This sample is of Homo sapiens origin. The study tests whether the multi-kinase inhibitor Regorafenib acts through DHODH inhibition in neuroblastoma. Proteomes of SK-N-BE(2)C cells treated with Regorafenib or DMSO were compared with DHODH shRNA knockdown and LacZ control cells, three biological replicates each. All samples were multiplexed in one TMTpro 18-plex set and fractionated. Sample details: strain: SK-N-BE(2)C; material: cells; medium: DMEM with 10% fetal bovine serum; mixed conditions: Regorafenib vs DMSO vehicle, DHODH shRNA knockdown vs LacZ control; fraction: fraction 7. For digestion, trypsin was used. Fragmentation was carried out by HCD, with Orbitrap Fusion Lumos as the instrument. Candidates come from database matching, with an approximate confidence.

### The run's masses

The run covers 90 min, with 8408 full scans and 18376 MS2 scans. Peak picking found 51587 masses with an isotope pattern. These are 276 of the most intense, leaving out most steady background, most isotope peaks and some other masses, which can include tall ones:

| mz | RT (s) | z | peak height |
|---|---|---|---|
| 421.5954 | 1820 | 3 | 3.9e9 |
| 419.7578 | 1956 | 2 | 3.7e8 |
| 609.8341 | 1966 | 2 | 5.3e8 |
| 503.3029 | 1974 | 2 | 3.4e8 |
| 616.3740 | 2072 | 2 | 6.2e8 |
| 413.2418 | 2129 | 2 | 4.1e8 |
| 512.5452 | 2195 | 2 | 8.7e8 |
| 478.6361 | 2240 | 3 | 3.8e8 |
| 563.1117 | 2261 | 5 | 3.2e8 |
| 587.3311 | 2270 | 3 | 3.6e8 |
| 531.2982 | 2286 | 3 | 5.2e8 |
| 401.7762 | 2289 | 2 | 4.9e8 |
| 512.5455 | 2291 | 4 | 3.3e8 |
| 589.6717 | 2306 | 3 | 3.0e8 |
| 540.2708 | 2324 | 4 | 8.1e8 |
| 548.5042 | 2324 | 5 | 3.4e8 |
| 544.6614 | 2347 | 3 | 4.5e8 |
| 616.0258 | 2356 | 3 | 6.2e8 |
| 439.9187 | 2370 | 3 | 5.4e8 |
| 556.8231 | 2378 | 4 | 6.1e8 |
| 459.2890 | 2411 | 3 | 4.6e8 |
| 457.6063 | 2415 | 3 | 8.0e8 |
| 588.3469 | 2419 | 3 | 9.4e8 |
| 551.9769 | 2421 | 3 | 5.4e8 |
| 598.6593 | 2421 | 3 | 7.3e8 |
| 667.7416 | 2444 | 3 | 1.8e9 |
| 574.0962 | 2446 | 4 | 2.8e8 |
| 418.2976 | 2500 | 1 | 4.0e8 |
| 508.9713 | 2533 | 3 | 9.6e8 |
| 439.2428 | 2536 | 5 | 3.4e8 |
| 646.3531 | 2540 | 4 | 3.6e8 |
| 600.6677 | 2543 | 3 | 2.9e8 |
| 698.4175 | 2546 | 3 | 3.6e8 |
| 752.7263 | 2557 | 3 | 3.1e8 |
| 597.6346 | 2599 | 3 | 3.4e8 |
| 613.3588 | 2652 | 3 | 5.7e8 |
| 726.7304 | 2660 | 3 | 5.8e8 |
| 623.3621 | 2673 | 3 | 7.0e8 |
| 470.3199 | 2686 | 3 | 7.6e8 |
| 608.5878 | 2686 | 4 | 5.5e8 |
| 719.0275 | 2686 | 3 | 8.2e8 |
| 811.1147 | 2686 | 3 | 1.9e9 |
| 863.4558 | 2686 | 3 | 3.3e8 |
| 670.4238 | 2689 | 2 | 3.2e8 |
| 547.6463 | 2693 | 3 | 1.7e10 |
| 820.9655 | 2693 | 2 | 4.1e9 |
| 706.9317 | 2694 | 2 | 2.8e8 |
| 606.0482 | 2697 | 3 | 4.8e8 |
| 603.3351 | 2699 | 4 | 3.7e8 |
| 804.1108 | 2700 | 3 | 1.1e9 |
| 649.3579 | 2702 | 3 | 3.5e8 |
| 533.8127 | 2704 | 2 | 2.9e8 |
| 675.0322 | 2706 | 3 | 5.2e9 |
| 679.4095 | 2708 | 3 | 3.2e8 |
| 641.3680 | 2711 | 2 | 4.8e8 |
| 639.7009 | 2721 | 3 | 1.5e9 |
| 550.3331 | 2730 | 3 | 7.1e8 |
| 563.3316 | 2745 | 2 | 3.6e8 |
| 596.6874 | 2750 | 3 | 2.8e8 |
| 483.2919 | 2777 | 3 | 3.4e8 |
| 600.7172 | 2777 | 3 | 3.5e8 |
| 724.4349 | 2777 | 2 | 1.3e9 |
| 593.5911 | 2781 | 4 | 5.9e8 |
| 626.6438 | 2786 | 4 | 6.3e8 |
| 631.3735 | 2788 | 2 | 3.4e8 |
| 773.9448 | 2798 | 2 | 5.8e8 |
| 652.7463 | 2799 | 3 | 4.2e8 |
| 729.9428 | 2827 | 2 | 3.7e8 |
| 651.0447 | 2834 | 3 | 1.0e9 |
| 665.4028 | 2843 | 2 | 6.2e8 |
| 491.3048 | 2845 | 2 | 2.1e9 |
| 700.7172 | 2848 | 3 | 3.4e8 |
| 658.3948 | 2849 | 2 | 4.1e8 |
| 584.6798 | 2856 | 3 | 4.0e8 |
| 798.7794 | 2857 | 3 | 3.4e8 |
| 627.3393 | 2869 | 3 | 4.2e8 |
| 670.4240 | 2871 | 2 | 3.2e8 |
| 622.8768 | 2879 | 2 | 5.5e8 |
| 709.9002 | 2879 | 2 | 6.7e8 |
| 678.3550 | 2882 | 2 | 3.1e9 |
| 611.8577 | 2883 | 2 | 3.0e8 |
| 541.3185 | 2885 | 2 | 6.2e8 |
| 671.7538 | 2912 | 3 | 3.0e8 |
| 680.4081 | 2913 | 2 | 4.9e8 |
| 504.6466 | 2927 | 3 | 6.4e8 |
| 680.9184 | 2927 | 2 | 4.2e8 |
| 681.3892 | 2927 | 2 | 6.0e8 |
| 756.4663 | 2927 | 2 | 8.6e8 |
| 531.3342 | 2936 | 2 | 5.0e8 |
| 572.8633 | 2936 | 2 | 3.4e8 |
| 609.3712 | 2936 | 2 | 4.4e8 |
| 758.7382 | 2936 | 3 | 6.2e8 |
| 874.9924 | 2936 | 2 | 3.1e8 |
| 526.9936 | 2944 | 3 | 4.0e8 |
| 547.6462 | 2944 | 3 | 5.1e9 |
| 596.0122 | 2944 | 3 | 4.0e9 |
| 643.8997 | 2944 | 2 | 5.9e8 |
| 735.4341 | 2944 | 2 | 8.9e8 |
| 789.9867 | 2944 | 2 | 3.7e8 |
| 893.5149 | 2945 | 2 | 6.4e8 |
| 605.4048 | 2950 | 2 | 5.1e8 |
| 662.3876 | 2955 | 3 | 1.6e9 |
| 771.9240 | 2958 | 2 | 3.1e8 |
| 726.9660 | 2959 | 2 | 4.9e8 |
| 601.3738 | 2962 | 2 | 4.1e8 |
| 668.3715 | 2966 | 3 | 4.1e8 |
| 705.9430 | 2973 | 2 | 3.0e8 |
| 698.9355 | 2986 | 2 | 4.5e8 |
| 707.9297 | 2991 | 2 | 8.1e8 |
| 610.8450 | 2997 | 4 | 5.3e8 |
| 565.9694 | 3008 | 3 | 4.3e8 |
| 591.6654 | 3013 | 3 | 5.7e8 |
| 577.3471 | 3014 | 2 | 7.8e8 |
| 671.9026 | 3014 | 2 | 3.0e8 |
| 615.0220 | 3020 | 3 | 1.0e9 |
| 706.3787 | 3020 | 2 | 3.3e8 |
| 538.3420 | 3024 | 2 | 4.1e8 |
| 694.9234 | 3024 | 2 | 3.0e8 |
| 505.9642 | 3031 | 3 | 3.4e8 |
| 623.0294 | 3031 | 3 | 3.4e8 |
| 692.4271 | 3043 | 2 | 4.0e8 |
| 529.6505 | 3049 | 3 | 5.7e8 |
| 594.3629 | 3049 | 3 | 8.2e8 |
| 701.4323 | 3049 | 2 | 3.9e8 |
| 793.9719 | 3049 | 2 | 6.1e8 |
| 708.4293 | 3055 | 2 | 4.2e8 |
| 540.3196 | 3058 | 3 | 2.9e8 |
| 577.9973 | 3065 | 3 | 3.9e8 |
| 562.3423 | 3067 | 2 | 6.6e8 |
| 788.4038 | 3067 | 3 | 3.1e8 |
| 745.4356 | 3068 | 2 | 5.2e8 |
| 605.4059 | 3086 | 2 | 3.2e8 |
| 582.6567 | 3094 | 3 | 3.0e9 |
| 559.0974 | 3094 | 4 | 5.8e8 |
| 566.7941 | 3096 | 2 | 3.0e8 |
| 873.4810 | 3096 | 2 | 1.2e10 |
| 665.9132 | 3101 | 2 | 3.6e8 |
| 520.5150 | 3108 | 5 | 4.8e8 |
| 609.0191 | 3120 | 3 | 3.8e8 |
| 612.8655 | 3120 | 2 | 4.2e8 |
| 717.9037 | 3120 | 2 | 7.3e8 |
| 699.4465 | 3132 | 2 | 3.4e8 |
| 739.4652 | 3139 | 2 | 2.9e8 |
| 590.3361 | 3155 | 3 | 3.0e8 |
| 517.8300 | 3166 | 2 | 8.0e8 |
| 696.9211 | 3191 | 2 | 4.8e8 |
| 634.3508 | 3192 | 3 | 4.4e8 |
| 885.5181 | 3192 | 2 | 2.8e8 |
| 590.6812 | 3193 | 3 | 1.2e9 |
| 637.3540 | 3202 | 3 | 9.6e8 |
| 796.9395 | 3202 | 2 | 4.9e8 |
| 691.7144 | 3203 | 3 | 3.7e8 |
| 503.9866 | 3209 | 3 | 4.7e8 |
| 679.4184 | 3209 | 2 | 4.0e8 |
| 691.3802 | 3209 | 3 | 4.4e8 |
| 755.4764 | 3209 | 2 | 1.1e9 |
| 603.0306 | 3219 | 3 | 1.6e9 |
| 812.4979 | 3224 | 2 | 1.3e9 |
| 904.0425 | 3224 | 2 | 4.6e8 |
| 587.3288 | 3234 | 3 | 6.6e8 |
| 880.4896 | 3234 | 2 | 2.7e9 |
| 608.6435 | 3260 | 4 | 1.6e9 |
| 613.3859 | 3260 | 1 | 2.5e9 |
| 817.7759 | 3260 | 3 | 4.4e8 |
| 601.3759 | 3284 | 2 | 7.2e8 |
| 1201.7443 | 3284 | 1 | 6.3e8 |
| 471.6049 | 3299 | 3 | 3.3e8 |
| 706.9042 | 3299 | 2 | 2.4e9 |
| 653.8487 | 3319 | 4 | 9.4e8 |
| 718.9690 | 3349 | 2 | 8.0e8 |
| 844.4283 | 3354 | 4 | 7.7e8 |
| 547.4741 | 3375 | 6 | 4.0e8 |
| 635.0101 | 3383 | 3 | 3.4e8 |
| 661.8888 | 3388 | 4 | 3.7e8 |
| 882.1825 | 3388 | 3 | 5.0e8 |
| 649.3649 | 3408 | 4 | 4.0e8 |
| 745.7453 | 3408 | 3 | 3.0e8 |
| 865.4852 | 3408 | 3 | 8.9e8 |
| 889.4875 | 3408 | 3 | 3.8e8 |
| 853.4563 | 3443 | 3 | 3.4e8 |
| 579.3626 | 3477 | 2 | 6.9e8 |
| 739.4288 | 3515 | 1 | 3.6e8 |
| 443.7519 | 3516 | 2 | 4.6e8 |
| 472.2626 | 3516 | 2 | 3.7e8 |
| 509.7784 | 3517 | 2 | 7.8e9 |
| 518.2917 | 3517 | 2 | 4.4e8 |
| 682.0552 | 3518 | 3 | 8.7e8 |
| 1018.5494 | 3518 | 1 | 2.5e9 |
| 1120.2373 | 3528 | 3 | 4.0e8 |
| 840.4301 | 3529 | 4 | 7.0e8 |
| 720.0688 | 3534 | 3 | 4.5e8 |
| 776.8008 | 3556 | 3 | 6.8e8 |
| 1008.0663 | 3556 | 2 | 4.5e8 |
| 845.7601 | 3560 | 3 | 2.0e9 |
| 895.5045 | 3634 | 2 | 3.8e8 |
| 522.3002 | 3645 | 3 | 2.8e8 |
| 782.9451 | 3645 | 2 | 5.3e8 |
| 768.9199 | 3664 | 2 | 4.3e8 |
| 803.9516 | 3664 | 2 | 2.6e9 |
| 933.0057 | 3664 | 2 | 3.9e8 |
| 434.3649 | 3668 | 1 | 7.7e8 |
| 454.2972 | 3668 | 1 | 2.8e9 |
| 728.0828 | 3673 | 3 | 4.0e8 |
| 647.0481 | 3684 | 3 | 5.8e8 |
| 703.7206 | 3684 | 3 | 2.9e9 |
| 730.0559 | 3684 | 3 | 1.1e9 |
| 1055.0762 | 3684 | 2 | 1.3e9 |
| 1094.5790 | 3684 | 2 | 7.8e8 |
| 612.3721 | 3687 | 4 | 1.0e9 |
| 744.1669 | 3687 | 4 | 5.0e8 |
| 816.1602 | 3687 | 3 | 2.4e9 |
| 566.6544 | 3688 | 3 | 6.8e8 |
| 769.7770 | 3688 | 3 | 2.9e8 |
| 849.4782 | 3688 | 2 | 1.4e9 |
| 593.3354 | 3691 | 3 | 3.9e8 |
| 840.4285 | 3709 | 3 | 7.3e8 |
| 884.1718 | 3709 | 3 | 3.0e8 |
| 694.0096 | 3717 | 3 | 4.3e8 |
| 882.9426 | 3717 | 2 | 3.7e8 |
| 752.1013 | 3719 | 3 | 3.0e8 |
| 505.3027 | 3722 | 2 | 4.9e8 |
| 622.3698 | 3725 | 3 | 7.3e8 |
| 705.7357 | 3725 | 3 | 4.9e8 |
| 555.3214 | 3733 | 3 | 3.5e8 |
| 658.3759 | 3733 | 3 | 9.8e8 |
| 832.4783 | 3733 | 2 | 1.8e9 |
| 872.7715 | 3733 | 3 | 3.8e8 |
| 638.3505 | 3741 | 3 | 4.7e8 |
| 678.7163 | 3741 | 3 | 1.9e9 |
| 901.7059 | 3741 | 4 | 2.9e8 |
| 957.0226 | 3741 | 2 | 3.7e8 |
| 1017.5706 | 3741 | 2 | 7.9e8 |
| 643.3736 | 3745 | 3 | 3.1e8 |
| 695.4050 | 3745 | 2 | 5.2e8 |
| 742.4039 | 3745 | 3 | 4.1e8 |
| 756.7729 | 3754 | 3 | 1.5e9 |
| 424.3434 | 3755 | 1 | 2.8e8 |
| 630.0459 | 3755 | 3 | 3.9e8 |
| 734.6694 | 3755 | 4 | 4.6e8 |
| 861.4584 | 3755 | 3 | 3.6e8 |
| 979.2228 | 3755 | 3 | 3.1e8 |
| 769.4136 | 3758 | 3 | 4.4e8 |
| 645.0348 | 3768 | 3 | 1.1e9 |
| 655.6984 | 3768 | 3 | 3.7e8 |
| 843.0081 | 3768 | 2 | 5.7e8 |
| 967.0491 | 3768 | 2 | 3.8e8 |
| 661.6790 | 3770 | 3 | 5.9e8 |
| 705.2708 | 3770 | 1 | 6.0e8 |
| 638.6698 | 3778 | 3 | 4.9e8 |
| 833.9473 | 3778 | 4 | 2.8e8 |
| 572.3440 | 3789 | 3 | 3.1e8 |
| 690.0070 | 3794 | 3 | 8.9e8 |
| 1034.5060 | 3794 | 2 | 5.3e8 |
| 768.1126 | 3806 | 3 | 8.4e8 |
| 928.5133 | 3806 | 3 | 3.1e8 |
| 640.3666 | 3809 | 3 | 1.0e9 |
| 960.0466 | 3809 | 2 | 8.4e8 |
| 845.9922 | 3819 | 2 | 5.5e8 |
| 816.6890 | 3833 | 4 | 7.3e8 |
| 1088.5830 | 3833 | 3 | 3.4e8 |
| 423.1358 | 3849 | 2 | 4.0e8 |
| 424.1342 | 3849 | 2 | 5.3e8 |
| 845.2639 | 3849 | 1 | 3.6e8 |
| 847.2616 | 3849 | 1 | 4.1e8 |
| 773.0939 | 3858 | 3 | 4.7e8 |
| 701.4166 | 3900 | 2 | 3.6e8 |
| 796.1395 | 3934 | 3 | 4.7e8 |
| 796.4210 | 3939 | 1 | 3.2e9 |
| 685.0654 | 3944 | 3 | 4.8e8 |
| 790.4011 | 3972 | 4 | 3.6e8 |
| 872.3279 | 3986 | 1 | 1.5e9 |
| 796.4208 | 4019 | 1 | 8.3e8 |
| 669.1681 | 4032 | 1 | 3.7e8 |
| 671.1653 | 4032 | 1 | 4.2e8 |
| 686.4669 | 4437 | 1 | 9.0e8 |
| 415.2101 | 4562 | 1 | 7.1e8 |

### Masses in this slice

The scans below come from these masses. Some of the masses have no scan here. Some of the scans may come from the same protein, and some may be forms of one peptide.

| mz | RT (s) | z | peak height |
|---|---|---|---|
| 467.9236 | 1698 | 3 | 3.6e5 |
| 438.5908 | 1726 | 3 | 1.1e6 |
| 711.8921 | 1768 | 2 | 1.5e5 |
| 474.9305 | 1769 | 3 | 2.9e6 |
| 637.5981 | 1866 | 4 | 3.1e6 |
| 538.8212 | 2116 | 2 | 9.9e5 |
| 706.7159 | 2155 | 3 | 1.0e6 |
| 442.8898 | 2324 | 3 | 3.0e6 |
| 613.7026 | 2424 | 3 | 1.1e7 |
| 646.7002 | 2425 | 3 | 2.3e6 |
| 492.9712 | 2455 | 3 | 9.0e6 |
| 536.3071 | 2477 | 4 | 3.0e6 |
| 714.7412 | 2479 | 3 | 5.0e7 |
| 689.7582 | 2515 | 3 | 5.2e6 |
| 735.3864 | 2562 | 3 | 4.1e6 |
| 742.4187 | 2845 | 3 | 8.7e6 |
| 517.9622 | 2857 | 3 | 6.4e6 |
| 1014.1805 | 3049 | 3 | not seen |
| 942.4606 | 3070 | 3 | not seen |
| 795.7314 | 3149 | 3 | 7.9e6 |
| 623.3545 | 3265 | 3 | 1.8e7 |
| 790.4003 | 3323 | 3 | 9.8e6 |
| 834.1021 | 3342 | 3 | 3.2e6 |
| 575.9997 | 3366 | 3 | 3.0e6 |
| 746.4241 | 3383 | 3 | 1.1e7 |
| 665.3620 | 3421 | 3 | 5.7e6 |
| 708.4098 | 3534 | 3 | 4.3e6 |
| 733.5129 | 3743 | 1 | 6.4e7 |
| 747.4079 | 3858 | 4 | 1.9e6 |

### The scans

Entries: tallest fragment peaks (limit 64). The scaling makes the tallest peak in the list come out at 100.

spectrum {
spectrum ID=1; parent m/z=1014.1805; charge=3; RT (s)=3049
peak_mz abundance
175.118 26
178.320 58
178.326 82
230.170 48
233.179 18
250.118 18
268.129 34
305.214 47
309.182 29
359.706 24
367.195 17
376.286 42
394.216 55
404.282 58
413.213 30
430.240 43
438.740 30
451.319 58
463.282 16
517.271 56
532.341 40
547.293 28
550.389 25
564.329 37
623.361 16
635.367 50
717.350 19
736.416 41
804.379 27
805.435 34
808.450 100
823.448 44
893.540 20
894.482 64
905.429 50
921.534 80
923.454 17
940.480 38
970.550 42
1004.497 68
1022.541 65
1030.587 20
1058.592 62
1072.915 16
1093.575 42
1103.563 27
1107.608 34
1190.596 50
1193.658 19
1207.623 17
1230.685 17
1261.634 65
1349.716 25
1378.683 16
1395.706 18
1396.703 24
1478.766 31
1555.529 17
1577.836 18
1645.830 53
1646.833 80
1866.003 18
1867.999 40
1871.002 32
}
First choice: (tmtpro)-GTTATSAQANSTPTSVASVVTSAESPASR
Estimated confidence: 99%
Alternative assignments: none close
Labelled peaks:
mz,ion
175.118,y1
430.240,y4
517.271,y5
717.350,y7
804.379,y8
905.429,y9
1004.497,y10
1103.563,y11
1190.596,y12
1261.634,y13
1645.830,y17
463.282,b2
564.329,b3
635.367,b4
736.416,b5
823.448,b6
894.482,b7
1022.541,b8
1093.575,b9
1207.623,b10
1395.706,b12
413.213,y4-NH3
805.435,b6-H2O
1378.683,b12-NH3
305.214,intact tag
1396.703,b12 isotope
1646.833,y17 isotope

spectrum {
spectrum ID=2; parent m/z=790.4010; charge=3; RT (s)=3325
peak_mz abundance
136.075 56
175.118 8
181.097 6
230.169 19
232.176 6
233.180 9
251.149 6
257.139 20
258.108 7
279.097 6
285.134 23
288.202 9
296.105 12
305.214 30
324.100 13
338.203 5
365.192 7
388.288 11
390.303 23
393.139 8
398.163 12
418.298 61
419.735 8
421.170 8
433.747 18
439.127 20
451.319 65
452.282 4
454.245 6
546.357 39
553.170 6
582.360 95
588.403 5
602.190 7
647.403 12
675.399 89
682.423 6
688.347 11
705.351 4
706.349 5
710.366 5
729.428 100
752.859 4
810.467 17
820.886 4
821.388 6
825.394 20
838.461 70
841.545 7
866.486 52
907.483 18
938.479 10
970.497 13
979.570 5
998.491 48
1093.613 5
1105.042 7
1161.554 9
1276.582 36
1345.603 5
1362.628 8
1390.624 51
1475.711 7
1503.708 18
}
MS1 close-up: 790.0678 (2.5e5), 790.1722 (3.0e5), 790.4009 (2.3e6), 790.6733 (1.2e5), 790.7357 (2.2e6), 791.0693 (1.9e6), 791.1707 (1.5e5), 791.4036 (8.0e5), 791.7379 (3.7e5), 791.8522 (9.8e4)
First choice: (tmtpro)-IQEYC(cam)YDNIHFMK(tmtpro)
Estimated confidence: 99%
Alternative assignments: none close
Labelled peaks:
mz,ion
451.319,y1
582.360,y2
729.428,y3
866.486,y4
433.747,y4^2+
979.570,y5
1093.613,y6
418.298,b1
546.357,b2
675.399,b3
838.461,b4
998.491,b5
1161.554,b6
1276.582,b7
1390.624,b8
1503.708,b9
820.886,b10^2+
390.303,a1
647.403,a3
810.467,a4
970.497,a5
1362.628,a8
1475.711,a9
251.149,int(IH)
257.139,int(HF-CO)
258.108,int(QE)
279.097,int(YD)
285.134,int(HF)
296.105,int(YC(cam)-CO)
324.100,int(YC(cam))
365.192,int(NIH)
393.139,int(YDN)
421.170,int(QEY)
439.127,int(C(cam)YD)
553.170,int(C(cam)YDN)
602.190,int(YC(cam)YD)
136.075,imm. Y
305.214,intact tag
821.388,b10^2+ isotope

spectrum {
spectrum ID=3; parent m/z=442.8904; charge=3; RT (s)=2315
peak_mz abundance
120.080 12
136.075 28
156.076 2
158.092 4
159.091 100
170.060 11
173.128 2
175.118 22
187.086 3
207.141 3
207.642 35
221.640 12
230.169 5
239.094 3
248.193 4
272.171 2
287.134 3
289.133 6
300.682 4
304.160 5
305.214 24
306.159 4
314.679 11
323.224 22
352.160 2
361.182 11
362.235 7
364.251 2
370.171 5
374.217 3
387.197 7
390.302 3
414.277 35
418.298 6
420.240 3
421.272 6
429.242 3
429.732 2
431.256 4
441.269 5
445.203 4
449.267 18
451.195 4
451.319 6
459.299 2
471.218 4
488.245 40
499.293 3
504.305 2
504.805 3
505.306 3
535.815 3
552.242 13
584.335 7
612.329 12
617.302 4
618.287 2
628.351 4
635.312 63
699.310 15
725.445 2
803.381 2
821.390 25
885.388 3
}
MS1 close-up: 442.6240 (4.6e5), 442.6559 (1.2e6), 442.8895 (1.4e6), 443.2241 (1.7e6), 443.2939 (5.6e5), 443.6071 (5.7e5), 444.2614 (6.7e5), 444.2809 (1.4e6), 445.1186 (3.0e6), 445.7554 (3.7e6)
First choice: (tmtpro)-HWFTM(ox)ER
Estimated confidence: 99%
Alternative assignments: none close
Labelled peaks:
mz,ion
175.118,y1
304.160,y2
451.195,y3
552.242,y4
699.310,y5
885.388,y6
221.640,b1^2+
628.351,b2
314.679,b2^2+
158.092,y1-NH3
287.134,y2-NH3
387.197,y3-CH4SO
488.245,y4-CH4SO
635.312,y5-CH4SO
821.390,y6-CH4SO
429.732,b4-H2O^2+
414.277,a1
120.080,imm. F
159.091,imm. W
305.214,intact tag

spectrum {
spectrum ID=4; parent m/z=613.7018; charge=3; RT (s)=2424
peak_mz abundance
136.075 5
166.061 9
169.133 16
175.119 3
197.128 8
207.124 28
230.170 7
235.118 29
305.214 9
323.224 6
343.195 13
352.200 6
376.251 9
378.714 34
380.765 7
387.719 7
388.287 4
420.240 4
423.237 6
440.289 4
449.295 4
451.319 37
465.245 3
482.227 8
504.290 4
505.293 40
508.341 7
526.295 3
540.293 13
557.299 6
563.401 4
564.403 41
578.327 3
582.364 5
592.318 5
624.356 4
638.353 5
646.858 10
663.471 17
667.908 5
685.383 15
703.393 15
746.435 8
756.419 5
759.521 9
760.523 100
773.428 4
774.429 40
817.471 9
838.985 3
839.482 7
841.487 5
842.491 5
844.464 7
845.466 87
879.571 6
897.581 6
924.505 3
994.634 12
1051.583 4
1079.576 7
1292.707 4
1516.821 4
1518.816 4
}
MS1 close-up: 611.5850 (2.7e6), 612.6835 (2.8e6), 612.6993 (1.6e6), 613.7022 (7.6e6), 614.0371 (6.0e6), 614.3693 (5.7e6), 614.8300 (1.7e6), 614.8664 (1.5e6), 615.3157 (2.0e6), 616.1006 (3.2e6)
First choice: (tmtpro)-AEPTAAPHPVLK(tmtpro)
Estimated confidence: 99%
Alternative assignments: none close
Labelled peaks:
mz,ion
451.319,y1
564.403,y2
663.471,y3
760.523,y4
380.765,y4^2+
897.581,y5
449.295,y5^2+
994.634,y6
667.908,y10^2+
376.251,b1
505.293,b2
703.393,b4
774.429,b5
845.466,b6
1079.576,b8
540.293,b8^2+
638.353,b10^2+
685.383,b4-H2O
756.419,b5-H2O
924.505,b7-H2O
746.435,a5
817.471,a6
1051.583,a8
169.133,int(PV-CO)
197.128,int(PV)
207.124,int(PH-CO)
235.118,int(PH)
305.214,intact tag

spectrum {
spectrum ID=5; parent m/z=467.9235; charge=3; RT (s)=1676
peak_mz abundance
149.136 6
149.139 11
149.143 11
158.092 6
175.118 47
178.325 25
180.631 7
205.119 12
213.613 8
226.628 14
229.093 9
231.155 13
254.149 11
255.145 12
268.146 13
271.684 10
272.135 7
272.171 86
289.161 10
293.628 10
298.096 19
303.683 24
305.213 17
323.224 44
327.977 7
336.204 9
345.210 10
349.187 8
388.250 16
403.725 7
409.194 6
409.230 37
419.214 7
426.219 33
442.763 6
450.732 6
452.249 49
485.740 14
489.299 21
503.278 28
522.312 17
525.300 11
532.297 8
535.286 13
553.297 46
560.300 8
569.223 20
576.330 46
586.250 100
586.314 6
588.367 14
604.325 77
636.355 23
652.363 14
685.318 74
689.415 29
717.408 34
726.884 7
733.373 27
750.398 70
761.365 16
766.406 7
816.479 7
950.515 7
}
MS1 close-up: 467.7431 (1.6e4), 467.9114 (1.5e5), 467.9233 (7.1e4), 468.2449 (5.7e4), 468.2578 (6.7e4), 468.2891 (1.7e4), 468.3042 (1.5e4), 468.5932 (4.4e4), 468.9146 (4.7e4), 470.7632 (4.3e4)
First choice: (tmtpro)-M(ox)TVNNLHPR
Estimated confidence: 99%
Alternative assignments: none close
Labelled peaks:
mz,ion
175.118,y1
272.171,y2
409.230,y3
205.119,y3^2+
522.312,y4
636.355,y5
750.398,y6
950.515,y8
452.249,b1
553.297,b2
652.363,b3
766.406,b4
158.092,y1-NH3
255.145,y2-NH3
733.373,y6-NH3
489.299,b2-CH4SO
535.286,b2-H2O
588.367,b3-CH4SO
525.300,a2
305.213,intact tag

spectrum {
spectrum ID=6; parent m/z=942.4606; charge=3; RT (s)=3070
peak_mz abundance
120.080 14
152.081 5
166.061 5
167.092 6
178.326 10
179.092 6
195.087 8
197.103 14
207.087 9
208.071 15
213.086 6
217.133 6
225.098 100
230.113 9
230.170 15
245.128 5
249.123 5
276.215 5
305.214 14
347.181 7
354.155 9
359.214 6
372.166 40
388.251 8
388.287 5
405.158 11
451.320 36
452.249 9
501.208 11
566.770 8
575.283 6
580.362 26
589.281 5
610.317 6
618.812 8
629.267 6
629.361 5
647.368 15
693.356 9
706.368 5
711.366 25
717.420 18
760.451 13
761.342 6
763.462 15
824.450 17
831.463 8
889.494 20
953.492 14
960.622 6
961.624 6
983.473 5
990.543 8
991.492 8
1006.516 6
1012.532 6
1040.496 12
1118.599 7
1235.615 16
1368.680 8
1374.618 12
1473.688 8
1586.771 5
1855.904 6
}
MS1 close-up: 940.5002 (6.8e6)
First choice: (tmtpro)-M(ox)TGTLETQFTC(cam)PFC(cam)NHEK(tmtpro)
Estimated confidence: 90%
Alternative assignments: none close
Labelled peaks:
mz,ion
451.320,y1
580.362,y2
717.420,y3
359.214,y3^2+
831.463,y4
991.492,y5
1235.615,y7
452.249,b1
610.317,b3
711.366,b4
824.450,b5
953.492,b6
647.368,b4-CH4SO
693.356,b4-H2O
760.451,b5-CH4SO
889.494,b6-CH4SO
990.543,b7-CH4SO
1118.599,b8-CH4SO
405.158,int(C(cam)PF)
120.080,imm. F
305.214,intact tag

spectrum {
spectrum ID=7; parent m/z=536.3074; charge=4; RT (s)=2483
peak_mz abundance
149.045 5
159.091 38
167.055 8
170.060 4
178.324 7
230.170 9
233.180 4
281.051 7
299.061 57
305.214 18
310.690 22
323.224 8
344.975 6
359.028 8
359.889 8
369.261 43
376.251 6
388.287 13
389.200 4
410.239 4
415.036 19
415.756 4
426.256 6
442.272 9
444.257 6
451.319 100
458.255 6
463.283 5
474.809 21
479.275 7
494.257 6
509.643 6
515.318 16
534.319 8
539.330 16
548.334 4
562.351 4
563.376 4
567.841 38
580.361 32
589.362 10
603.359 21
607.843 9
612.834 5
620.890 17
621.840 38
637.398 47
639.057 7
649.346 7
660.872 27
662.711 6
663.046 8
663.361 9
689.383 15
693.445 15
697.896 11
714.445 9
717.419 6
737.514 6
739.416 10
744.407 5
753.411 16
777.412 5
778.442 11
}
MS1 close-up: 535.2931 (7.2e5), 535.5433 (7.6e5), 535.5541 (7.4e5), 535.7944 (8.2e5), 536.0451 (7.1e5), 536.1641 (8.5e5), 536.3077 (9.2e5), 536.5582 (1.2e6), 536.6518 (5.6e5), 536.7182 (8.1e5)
First choice: (tmtpro)-K(tmtpro)PNEGADGQWK(tmtpro)
Estimated confidence: 99%
Alternative assignments: none close
Labelled peaks:
mz,ion
451.319,y1
637.398,y2
737.514,b1
369.261,b1^2+
474.809,b3^2+
539.330,b4^2+
567.841,b5^2+
603.359,b6^2+
660.872,b7^2+
689.383,b8^2+
753.411,b9^2+
310.690,y2-NH3^2+
744.407,b9-H2O^2+
159.091,imm. W
305.214,intact tag

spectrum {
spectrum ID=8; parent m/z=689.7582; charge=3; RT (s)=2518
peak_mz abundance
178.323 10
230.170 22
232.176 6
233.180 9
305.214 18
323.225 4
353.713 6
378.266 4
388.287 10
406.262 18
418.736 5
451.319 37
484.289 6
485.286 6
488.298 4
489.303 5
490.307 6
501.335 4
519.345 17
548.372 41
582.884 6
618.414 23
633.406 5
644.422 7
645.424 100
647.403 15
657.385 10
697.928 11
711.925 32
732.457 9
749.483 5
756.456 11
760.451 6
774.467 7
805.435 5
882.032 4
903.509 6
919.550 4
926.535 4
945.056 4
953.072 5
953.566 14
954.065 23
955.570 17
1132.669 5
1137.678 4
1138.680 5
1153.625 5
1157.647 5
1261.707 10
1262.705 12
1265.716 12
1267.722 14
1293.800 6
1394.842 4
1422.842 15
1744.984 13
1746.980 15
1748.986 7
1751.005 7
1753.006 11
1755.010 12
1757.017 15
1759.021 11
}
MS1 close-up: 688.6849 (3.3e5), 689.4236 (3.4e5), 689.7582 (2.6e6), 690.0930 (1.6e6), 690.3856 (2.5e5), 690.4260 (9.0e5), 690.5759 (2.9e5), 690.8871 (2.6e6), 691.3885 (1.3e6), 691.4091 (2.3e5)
First choice: (tmtpro)-TLVNK(tmtpro)EEPPK(tmtpro)
Estimated confidence: 99%
Alternative assignments: none close
Labelled peaks:
mz,ion
451.319,y1
548.372,y2
645.424,y3
774.467,y4
903.509,y5
406.262,b1
519.345,b2
618.414,b3
732.457,b4
582.884,b5^2+
1293.800,b6
647.403,b6^2+
1422.842,b7
711.925,b7^2+
760.451,b8^2+
756.456,y4-H2O
501.335,b2-H2O
378.266,a1
1394.842,a7
805.435,int(NK(tmtpro)EE)
305.214,intact tag

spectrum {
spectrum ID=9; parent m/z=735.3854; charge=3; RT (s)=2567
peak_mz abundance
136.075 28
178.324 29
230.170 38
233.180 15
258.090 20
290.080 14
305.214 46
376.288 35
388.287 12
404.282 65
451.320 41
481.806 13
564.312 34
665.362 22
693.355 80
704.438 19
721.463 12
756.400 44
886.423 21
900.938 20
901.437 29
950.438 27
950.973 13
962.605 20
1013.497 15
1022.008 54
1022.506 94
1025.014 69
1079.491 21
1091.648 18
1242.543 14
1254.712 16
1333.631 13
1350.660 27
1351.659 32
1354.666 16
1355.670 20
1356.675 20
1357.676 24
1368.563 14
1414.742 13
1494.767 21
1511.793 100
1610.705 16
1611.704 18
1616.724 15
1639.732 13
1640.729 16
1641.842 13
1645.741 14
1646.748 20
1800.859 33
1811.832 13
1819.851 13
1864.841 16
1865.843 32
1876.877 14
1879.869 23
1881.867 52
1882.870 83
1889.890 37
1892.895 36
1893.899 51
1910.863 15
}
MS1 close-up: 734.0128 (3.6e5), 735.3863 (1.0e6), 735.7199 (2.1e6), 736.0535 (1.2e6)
First choice: (tmtpro)-VC(cam)EPC(cam)YEQLNRK(tmtpro)
Estimated confidence: 99%
Alternative assignments: none close
Labelled peaks:
mz,ion
451.320,y1
721.463,y3
962.605,y5
481.806,y5^2+
1091.648,y6
1254.712,y7
1414.742,y8
1511.793,y9
756.400,y9^2+
1800.859,y11
900.938,y11^2+
404.282,b1
564.312,b2
693.355,b3
950.438,b5
1242.543,b7
704.438,y3-NH3
1494.767,y9-NH3
376.288,a1
665.362,a3
136.075,imm. Y
305.214,intact tag
901.437,y11^2+ isotope

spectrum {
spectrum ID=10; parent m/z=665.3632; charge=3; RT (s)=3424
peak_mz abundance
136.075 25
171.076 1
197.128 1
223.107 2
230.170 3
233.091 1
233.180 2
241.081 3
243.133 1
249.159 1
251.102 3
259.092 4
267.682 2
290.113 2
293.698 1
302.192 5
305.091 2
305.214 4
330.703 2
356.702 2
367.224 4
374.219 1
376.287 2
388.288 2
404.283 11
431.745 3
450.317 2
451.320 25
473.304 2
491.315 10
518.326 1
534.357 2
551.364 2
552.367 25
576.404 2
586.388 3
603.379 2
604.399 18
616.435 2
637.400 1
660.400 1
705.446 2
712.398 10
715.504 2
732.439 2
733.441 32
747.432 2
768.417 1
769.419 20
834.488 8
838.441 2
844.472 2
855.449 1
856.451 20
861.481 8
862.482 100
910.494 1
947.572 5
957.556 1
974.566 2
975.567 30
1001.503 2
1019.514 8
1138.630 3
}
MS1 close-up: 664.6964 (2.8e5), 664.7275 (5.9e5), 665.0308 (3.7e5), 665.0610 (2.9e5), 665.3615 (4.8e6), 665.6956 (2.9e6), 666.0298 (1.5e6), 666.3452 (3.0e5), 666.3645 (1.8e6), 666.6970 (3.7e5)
First choice: (tmtpro)-VSLEEIYSGC(cam)TK(tmtpro)
Estimated confidence: 99%
Alternative assignments: none close
Labelled peaks:
mz,ion
451.320,y1
552.367,y2
712.398,y3
356.702,y3^2+
769.419,y4
856.451,y5
1019.514,y6
404.283,b1
491.315,b2
604.399,b3
733.441,b4
862.482,b5
975.567,b6
1138.630,b7
534.357,y2-H2O
267.682,y2-H2O^2+
838.441,y5-H2O
1001.503,y6-H2O
473.304,b2-H2O
586.388,b3-H2O
844.472,b5-H2O
957.556,b6-H2O
376.287,a1
576.404,a3
705.446,a4
834.488,a5
947.572,a6
223.107,int(YS-CO)
233.091,int(YS-H2O)
241.081,int(EE-H2O)
243.133,int(LE)
251.102,int(YS)
259.092,int(EE)
305.091,int(SGC(cam))
136.075,imm. Y
305.214,intact tag

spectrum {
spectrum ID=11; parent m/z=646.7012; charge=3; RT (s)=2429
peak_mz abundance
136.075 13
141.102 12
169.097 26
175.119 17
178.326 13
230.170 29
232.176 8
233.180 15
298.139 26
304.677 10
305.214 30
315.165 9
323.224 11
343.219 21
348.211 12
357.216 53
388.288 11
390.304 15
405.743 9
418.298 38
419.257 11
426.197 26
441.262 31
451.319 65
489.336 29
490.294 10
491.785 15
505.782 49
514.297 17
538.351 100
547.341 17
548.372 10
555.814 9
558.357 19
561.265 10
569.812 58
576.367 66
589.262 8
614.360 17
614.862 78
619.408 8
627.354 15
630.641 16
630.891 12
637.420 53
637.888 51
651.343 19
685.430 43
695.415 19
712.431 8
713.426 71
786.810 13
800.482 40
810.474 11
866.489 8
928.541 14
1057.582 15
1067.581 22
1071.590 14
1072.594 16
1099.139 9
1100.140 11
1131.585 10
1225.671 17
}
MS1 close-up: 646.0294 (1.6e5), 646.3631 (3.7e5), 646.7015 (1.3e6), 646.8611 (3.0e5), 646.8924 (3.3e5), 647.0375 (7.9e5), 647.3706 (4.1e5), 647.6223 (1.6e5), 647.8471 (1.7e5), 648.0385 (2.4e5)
First choice: (tmtpro)-IASHPAEQYVSK(tmtpro)
Estimated confidence: 99%
Alternative assignments: none close
Labelled peaks:
mz,ion
451.319,y1
538.351,y2
637.420,y3
800.482,y4
928.541,y5
1057.582,y6
1225.671,y8
418.298,b1
489.336,b2
576.367,b3
713.426,b4
357.216,b4^2+
810.474,b5
405.743,b5^2+
441.262,b6^2+
505.782,b7^2+
569.812,b8^2+
651.343,b9^2+
619.408,y3-H2O
555.814,y7-H2O^2+
558.357,b3-H2O
695.415,b4-H2O
348.211,b4-H2O^2+
390.304,a1
548.372,a3
685.430,a4
141.102,int(PA-CO)
169.097,int(PA)
298.139,int(PAE)
426.197,int(PAEQ)
589.262,int(PAEQY)
136.075,imm. Y
305.214,intact tag

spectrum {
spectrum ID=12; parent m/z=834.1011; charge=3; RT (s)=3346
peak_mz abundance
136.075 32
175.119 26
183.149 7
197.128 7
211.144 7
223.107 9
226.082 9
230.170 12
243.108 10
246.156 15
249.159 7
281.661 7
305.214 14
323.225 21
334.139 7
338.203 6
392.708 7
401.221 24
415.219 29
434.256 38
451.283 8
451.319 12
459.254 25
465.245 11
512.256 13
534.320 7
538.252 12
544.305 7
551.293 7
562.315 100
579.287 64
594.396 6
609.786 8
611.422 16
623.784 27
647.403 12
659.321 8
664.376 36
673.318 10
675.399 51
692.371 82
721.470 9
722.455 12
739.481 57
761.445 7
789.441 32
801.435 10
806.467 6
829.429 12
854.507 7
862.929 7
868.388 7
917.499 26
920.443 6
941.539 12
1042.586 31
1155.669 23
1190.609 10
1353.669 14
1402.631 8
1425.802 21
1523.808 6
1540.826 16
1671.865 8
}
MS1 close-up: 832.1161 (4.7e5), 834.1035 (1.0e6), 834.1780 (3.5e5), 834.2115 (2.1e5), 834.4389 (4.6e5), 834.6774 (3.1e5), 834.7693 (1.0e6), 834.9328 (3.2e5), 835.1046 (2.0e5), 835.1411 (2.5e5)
First choice: (tmtpro)-C(cam)NLHMN(deam)GNVITSDQPILLR
Estimated confidence: 99%
Alternative assignments: none close
Labelled peaks:
mz,ion
175.119,y1
611.422,y5
739.481,y6
854.507,y7
941.539,y8
1042.586,y9
1155.669,y10
1425.802,y13
1540.826,y14
1671.865,y15
465.245,b1
579.287,b2
692.371,b3
829.429,b4
415.219,b4^2+
538.252,b6^2+
623.784,b8^2+
673.318,b9^2+
594.396,y5-NH3
722.455,y6-NH3
1523.808,y14-NH3
551.293,a2
664.376,a3
801.435,a4
183.149,int(PI-CO)
211.144,int(PI)
305.214,intact tag

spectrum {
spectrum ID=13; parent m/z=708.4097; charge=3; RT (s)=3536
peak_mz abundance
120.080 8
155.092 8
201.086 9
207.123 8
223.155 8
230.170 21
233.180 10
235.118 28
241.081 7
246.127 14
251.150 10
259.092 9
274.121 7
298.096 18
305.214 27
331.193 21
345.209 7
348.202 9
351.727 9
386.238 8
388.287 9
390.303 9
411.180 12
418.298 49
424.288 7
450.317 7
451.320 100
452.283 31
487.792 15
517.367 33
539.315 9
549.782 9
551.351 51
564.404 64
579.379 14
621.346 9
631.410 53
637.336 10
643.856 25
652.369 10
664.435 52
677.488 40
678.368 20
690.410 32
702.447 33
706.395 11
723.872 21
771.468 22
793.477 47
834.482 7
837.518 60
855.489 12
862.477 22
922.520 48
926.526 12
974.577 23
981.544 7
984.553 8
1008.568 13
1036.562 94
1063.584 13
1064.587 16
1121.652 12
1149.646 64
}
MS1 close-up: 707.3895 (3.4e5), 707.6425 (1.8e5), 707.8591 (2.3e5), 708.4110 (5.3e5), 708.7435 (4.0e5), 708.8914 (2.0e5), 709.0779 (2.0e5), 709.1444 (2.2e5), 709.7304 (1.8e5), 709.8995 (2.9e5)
First choice: (tmtpro)-FVIEENLHC(cam)IIK(tmtpro)
Estimated confidence: 99%
Alternative assignments: none close
Labelled peaks:
mz,ion
451.320,y1
564.404,y2
677.488,y3
837.518,y4
974.577,y5
487.792,y5^2+
452.283,b1
551.351,b2
664.435,b3
793.477,b4
922.520,b5
1036.562,b6
1149.646,b7
643.856,b8^2+
723.872,b9^2+
424.288,a1
1008.568,a6
1121.652,a7
223.155,int(LH-CO)
241.081,int(EE-H2O)
246.127,int(C(cam)I-CO)
251.150,int(LH)
259.092,int(EE)
274.121,int(C(cam)I)
298.096,int(HC(cam))
411.180,int(LHC(cam))
120.080,imm. F
305.214,intact tag
Probably co-isolated: (tmtpro)-LVNAC(cam)LAEELPHIHAFEQK(tmtpro), 4+, precursor 707.64. Ions: b2 517.367, y2 579.379, b3 631.410, b4 702.447, y4 855.489, b5 862.477, y5 926.526, y6 1063.584

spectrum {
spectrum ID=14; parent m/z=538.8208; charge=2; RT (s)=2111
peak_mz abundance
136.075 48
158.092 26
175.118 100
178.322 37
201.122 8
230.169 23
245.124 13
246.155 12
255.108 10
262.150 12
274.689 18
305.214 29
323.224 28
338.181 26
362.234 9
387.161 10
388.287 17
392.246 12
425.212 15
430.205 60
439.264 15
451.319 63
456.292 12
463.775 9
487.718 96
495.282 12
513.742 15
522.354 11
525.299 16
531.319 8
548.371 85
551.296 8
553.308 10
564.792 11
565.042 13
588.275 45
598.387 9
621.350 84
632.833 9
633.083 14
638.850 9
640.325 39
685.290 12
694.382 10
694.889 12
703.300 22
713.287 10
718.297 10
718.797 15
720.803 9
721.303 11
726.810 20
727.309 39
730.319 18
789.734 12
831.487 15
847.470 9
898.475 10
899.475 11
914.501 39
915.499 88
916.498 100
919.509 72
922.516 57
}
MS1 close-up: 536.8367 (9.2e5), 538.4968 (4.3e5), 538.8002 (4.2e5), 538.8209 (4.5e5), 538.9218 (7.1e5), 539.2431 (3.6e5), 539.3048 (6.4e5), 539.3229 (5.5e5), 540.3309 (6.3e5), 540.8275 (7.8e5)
First choice: (tmtpro)-TTNPLAR
Estimated confidence: 80%
Alternative assignments: none close
Labelled peaks:
mz,ion
175.118,y1
246.155,y2
456.292,y4
621.350,b3
831.487,b5
158.092,y1-NH3
439.264,y4-NH3
553.308,y5-NH3
305.214,intact tag

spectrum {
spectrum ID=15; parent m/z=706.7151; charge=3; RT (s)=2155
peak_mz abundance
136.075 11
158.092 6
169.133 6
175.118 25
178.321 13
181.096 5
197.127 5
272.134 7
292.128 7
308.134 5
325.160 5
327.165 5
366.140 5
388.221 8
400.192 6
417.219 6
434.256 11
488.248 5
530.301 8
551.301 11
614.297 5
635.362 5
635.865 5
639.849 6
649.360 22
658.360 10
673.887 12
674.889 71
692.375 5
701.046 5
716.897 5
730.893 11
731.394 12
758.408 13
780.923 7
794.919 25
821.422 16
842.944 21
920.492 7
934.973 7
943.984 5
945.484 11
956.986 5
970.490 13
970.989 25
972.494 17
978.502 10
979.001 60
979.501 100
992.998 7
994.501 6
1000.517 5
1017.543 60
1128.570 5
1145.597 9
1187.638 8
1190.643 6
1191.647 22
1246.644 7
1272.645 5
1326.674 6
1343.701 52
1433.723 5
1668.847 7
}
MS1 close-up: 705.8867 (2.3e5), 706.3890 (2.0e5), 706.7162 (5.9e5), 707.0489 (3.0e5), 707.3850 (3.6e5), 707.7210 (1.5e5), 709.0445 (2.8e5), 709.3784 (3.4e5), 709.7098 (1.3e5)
First choice: (tmtpro)-EGQRPTQPVYQIQNR
Estimated confidence: 99%
Alternative assignments: none close
Labelled peaks:
mz,ion
175.118,y1
417.219,y3
530.301,y4
658.360,y5
821.422,y6
920.492,y7
1017.543,y8
1145.597,y9
1246.644,y10
1343.701,y11
842.944,y14^2+
434.256,b1
388.221,b4^2+
551.301,b7^2+
649.360,b9^2+
730.893,b10^2+
794.919,b11^2+
158.092,y1-NH3
272.134,y2-NH3
400.192,y3-NH3
1000.517,y8-NH3
1128.570,y9-NH3
1326.674,y11-NH3
758.408,b4-NH3
701.046,precursor-NH3^3+
169.133,int(PV-CO)
197.127,int(PV)
292.128,int(YQ)
327.165,int(PTQ)
488.248,int(QPVY)
136.075,imm. Y
731.394,b10^2+ isotope

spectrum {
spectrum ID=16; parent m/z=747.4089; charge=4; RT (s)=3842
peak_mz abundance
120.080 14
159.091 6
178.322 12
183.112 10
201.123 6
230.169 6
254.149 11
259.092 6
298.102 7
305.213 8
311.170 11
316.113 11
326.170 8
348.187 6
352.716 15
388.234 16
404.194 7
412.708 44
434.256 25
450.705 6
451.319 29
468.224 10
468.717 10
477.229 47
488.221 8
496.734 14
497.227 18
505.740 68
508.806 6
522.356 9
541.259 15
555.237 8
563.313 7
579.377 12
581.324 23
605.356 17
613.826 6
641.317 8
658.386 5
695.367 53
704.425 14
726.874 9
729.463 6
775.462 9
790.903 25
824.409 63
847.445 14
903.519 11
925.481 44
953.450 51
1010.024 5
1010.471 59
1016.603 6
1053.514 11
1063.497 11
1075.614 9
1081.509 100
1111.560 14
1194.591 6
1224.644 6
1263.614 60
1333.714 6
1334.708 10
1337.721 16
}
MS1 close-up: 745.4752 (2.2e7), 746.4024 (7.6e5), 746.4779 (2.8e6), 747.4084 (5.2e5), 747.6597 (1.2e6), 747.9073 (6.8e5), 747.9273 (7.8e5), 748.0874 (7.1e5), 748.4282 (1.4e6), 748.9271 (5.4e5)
First choice: (tmtpro)-INDRFEFPEQLPLDEFLQK(tmtpro)
Estimated confidence: 90%
Alternative assignments: none close
Labelled peaks:
mz,ion
451.319,y1
579.377,y2
613.826,b7^2+
726.874,b9^2+
790.903,b10^2+
847.445,b11^2+
1010.024,b14^2+
120.080,imm. F
305.213,intact tag

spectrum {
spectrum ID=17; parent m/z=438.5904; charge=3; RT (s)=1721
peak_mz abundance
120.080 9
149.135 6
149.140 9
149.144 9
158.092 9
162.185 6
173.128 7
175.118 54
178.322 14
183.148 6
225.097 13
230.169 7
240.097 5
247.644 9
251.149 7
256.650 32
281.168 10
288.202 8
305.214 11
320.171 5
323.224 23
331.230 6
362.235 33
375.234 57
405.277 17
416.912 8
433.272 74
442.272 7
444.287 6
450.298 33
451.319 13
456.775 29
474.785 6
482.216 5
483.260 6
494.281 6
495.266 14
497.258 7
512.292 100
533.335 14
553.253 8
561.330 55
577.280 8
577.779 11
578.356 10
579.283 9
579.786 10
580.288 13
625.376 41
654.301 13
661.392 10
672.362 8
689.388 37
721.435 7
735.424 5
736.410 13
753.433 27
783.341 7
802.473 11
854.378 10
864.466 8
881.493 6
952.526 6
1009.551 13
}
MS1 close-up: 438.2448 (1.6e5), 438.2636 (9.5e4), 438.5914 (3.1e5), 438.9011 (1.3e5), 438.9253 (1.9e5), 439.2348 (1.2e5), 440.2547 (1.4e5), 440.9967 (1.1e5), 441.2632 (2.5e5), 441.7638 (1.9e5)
First choice: (tmtpro)-GAQQIHSIR
Estimated confidence: 99%
Alternative assignments: none close
Labelled peaks:
mz,ion
175.118,y1
288.202,y2
375.234,y3
512.292,y4
256.650,y4^2+
625.376,y5
753.433,y6
881.493,y7
952.526,y8
362.235,b1
433.272,b2
561.330,b3
689.388,b4
802.473,b5
158.092,y1-NH3
494.281,y4-H2O
495.266,y4-NH3
247.644,y4-H2O^2+
735.424,y6-H2O
736.410,y6-NH3
864.466,y7-NH3
672.362,b4-NH3
405.277,a2
533.335,a3
661.392,a4
225.097,int(HS)
251.149,int(IH)
305.214,intact tag

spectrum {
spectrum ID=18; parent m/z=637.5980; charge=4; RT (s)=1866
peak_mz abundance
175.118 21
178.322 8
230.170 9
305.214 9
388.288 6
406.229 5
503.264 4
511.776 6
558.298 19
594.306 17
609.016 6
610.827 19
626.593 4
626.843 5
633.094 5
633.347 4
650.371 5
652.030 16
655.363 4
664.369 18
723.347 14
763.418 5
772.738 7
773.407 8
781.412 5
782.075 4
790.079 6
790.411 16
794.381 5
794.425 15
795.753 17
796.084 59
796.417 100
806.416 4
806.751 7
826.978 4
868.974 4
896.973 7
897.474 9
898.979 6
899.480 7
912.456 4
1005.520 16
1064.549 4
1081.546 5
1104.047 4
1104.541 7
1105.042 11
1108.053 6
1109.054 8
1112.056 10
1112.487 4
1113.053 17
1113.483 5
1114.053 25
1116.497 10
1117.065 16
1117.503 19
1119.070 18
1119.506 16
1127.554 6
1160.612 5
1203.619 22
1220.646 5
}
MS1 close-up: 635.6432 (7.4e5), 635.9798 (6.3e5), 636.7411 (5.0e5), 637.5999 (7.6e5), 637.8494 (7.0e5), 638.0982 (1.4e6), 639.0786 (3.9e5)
First choice: (tmtpro)-SSDEATK(tmtpro)PTPNPRPQSAR
Estimated confidence: 99%
Alternative assignments: none close
Labelled peaks:
mz,ion
175.118,y1
558.298,y5
406.229,y7^2+
511.776,y9^2+
1220.646,y11
610.827,y11^2+
826.978,y12^2+
609.016,y14^3+
652.030,y15^3+
594.306,b3
723.347,b4
794.381,b5
664.369,b7^2+
763.418,b9^2+
868.974,b11^2+
794.425,y7-NH3
1005.520,y9-NH3
503.264,y9-NH3^2+
1203.619,y11-NH3
655.363,b7-H2O^2+
633.094,precursor-H2O^4+
633.347,precursor-NH3^4+
305.214,intact tag

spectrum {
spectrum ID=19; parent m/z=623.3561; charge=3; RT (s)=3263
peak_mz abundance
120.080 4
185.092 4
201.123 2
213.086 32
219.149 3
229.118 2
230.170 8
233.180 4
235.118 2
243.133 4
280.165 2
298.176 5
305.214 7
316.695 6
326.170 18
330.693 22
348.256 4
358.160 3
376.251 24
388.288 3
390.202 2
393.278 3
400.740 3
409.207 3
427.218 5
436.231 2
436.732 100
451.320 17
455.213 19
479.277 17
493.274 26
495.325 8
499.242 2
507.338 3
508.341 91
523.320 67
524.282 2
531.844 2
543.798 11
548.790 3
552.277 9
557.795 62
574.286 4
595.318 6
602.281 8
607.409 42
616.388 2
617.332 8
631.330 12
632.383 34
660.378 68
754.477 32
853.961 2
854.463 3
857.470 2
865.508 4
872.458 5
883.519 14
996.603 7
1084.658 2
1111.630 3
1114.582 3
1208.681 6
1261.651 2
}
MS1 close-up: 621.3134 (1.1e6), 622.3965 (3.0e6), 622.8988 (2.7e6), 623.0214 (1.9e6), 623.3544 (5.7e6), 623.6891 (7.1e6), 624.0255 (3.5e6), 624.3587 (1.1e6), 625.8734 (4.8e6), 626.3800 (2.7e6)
First choice: (tmtpro)-AFHPDLEFVGK(tmtpro)
Estimated confidence: 99%
Alternative assignments: none close
Labelled peaks:
mz,ion
451.320,y1
508.341,y2
607.409,y3
754.477,y4
883.519,y5
996.603,y6
1111.630,y7
1208.681,y8
376.251,b1
523.320,b2
660.378,b3
330.693,b3^2+
872.458,b5
436.732,b5^2+
493.274,b6^2+
1114.582,b7
557.795,b7^2+
1261.651,b8
631.330,b8^2+
865.508,y5-H2O
548.790,b7-H2O^2+
348.256,a1
495.325,a2
632.383,a3
185.092,int(PD-CO)
201.123,int(DL-CO)
213.086,int(PD)
229.118,int(DL)
235.118,int(HP)
243.133,int(LE)
326.170,int(PDL)
358.160,int(DLE)
390.202,int(LEF)
455.213,int(PDLE)
602.281,int(PDLEF)
120.080,imm. F
305.214,intact tag

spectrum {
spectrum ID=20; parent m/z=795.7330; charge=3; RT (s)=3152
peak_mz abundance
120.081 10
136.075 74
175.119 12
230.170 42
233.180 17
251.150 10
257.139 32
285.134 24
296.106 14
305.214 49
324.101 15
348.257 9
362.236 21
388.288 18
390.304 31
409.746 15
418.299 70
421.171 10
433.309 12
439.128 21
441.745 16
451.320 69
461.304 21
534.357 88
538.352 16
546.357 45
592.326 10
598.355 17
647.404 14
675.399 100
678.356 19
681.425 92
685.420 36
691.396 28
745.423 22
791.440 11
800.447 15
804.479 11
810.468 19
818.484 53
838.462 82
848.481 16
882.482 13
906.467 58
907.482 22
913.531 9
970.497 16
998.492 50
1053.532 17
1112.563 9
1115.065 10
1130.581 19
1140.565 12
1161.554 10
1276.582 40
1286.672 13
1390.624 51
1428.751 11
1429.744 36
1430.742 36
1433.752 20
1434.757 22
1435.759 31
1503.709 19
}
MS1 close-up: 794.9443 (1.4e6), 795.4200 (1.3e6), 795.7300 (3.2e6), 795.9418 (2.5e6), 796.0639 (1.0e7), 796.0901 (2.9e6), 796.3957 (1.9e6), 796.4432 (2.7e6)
Relative to scan 2, this peptide measures about 16.00 Da heavier. The peaks in common include scan 2's b3, b4, b5, b6, b7, b8, b9 and y1. Shifted by that mass, divided by the ion's charge: that scan's y2 to 598.355, y3 to 745.423, y4 to 882.482, y4^2+ to 441.745.
First choice: (tmtpro)-IQEYC(cam)YDNIHFM(ox)K(tmtpro)
Estimated confidence: 99%
Alternative assignments: none close
Labelled peaks:
mz,ion
451.320,y1
598.355,y2
745.423,y3
882.482,y4
441.745,y4^2+
418.299,b1
546.357,b2
675.399,b3
838.462,b4
998.492,b5
1161.554,b6
1276.582,b7
1390.624,b8
1503.709,b9
433.309,y1-H2O
534.357,y2-CH4SO
681.425,y3-CH4SO
818.484,y4-CH4SO
409.746,y4-CH4SO^2+
390.304,a1
647.404,a3
810.468,a4
970.497,a5
251.150,int(IH)
257.139,int(HF-CO)
285.134,int(HF)
296.106,int(YC(cam)-CO)
324.101,int(YC(cam))
421.171,int(QEY)
439.128,int(C(cam)YD)
120.081,imm. F
136.075,imm. Y
305.214,intact tag

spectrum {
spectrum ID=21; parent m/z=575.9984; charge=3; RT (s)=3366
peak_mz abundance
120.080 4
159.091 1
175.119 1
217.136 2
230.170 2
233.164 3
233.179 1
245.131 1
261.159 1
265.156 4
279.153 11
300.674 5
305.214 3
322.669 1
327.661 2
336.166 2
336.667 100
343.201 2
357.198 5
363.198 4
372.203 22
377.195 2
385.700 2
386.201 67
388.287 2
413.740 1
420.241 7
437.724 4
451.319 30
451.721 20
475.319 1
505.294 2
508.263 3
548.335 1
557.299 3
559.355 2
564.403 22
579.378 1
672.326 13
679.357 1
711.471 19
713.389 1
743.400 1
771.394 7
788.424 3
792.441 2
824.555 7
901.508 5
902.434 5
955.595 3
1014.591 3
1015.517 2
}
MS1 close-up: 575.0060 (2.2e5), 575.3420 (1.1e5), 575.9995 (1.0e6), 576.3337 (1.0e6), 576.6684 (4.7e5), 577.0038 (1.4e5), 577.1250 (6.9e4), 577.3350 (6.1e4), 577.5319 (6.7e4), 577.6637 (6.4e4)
First choice: (tmtpro)-DHDVMLFLK(tmtpro)
Estimated confidence: 99%
Alternative assignments: none close
Labelled peaks:
mz,ion
451.319,y1
564.403,y2
711.471,y3
824.555,y4
955.595,y5
420.241,b1
557.299,b2
279.153,b2^2+
672.326,b3
336.667,b3^2+
771.394,b4
386.201,b4^2+
902.434,b5
451.721,b5^2+
1015.517,b6
508.263,b6^2+
327.661,b3-H2O^2+
377.195,b4-H2O^2+
743.400,a4
217.136,int(ML-CO)
233.164,int(LF-CO)
245.131,int(ML)
261.159,int(LF)
120.080,imm. F
305.214,intact tag

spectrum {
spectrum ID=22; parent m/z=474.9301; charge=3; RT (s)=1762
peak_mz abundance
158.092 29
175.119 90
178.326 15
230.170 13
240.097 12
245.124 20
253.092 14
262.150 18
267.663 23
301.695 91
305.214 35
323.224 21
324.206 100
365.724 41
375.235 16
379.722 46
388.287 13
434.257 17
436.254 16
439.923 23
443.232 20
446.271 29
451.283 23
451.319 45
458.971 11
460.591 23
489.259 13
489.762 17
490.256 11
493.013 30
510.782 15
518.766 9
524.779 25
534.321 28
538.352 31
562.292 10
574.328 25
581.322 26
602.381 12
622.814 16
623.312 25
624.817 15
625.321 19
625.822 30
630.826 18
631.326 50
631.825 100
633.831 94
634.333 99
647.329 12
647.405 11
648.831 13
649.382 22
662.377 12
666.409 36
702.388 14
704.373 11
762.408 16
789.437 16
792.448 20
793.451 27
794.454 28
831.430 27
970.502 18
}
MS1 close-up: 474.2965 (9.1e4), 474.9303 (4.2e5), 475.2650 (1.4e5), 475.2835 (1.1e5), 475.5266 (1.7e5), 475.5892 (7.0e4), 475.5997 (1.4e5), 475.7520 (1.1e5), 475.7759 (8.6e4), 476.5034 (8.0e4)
First choice: (tmtpro)-MREQQALSR
Estimated confidence: 99%
Alternative assignments: none close
Labelled peaks:
mz,ion
175.119,y1
262.150,y2
375.235,y3
446.271,y4
574.328,y5
702.388,y6
831.430,y7
436.254,b1
489.259,b5^2+
524.779,b6^2+
581.322,b7^2+
158.092,y1-NH3
245.124,y2-NH3
970.502,y8-NH3
704.373,b3-NH3
305.214,intact tag

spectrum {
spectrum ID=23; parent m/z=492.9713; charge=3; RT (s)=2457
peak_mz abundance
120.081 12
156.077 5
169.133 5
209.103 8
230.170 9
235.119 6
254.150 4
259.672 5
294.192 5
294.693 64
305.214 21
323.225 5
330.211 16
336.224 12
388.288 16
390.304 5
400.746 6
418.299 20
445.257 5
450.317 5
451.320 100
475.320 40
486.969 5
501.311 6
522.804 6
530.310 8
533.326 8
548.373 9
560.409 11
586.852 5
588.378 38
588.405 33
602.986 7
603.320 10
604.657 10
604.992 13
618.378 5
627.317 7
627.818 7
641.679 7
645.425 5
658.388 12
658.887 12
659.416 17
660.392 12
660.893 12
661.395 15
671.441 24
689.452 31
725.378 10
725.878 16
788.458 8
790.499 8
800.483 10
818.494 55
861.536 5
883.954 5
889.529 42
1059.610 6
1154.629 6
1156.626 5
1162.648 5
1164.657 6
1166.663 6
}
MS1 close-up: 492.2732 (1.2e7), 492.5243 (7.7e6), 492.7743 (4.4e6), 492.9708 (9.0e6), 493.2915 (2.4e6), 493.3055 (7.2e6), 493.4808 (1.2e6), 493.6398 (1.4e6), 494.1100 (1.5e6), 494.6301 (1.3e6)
First choice: (tmtpro)-LGLTEAHK(tmtpro)
Estimated confidence: 99%
Alternative assignments: none close
Labelled peaks:
mz,ion
451.320,y1
588.378,y2
294.693,y2^2+
659.416,y3
330.211,y3^2+
788.458,y4
445.257,y5^2+
1059.610,y7
530.310,y7^2+
418.299,b1
475.320,b2
588.405,b3
689.452,b4
818.494,b5
889.529,b6
671.441,b4-H2O
800.483,b5-H2O
390.304,a1
560.409,a3
790.499,a5
861.536,a6
486.969,precursor-H2O^3+
209.103,int(AH)
305.214,intact tag

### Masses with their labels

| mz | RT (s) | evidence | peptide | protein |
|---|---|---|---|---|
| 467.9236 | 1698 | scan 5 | (tmtpro)-M(ox)TVNNLHPR | POLDIP3 |
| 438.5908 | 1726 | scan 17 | (tmtpro)-GAQQIHSIR | GATAD2A |
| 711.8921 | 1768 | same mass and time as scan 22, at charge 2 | (tmtpro)-MREQQALSR | COLGALT1 |
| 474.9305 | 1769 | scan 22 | (tmtpro)-MREQQALSR | COLGALT1 |
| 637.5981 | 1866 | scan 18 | (tmtpro)-SSDEATK(tmtpro)PTPNPRPQSAR | NHSL2 |
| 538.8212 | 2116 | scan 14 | (tmtpro)-TTNPLAR (uncertain) | NHSL2, if the peptide is right |
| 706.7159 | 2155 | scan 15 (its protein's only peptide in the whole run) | (tmtpro)-EGQRPTQPVYQIQNR | SMG9 (rests on one peptide) |
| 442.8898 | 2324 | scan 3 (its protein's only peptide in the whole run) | (tmtpro)-HWFTM(ox)ER | ATP6AP1 (rests on one peptide) |
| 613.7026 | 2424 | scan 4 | (tmtpro)-AEPTAAPHPVLK(tmtpro) | GATAD2A |
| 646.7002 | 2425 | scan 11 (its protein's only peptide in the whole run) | (tmtpro)-IASHPAEQYVSK(tmtpro) | COL6A6 (rests on one peptide) |
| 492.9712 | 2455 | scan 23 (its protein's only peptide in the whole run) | (tmtpro)-LGLTEAHK(tmtpro) | PPP1R18 (rests on one peptide) |
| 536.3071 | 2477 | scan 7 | (tmtpro)-K(tmtpro)PNEGADGQWK(tmtpro) | SERBP1 |
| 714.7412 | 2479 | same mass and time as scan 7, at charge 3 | (tmtpro)-K(tmtpro)PNEGADGQWK(tmtpro) | SERBP1 |
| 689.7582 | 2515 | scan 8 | (tmtpro)-TLVNK(tmtpro)EEPPK(tmtpro) | POLDIP3 |
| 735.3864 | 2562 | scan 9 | (tmtpro)-VC(cam)EPC(cam)YEQLNRK(tmtpro) | HGS |
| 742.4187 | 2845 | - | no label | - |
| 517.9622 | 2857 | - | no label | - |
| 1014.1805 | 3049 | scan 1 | (tmtpro)-GTTATSAQANSTPTSVASVVTSAESPASR | GATAD2A |
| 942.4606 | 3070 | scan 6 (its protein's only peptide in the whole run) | (tmtpro)-M(ox)TGTLETQFTC(cam)PFC(cam)NHEK(tmtpro) | ELOF1 (rests on one peptide) |
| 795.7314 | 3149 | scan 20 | (tmtpro)-IQEYC(cam)YDNIHFM(ox)K(tmtpro) | BZW1 |
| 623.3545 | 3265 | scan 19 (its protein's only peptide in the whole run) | (tmtpro)-AFHPDLEFVGK(tmtpro) | FADS2 (rests on one peptide) |
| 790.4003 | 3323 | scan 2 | (tmtpro)-IQEYC(cam)YDNIHFMK(tmtpro) | BZW1 |
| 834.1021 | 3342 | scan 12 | (tmtpro)-C(cam)NLHMN(deam)GNVITSDQPILLR | POLDIP3 |
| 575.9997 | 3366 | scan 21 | (tmtpro)-DHDVMLFLK(tmtpro) | USP7 |
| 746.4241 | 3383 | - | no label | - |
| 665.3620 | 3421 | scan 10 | (tmtpro)-VSLEEIYSGC(cam)TK(tmtpro) | DNAJB1 (or a close relative) |
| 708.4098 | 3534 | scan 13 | (tmtpro)-FVIEENLHC(cam)IIK(tmtpro) | NCBP1 |
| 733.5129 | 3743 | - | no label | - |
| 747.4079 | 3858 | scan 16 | (tmtpro)-INDRFEFPEQLPLDEFLQK(tmtpro) | USP7 |

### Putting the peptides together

- Scans 1, 4 and 17: 3 peptides of Transcriptional repressor p66-alpha (GATAD2A, Q86YP4). These scans cover residues 250-258, 316-344 and 488-499 of its 633 residues.
- Scans 5, 8 and 12: 3 peptides of Polymerase delta-interacting protein 3 (POLDIP3, Q9BY77). These scans cover residues 256-265, 282-290 and 346-364 of its 421 residues.
- Scans 16 and 21: 2 peptides of Ubiquitin carboxyl-terminal hydrolase 7 (USP7, Q93009). These scans cover residues 421-439 and 682-690 of its 1102 residues.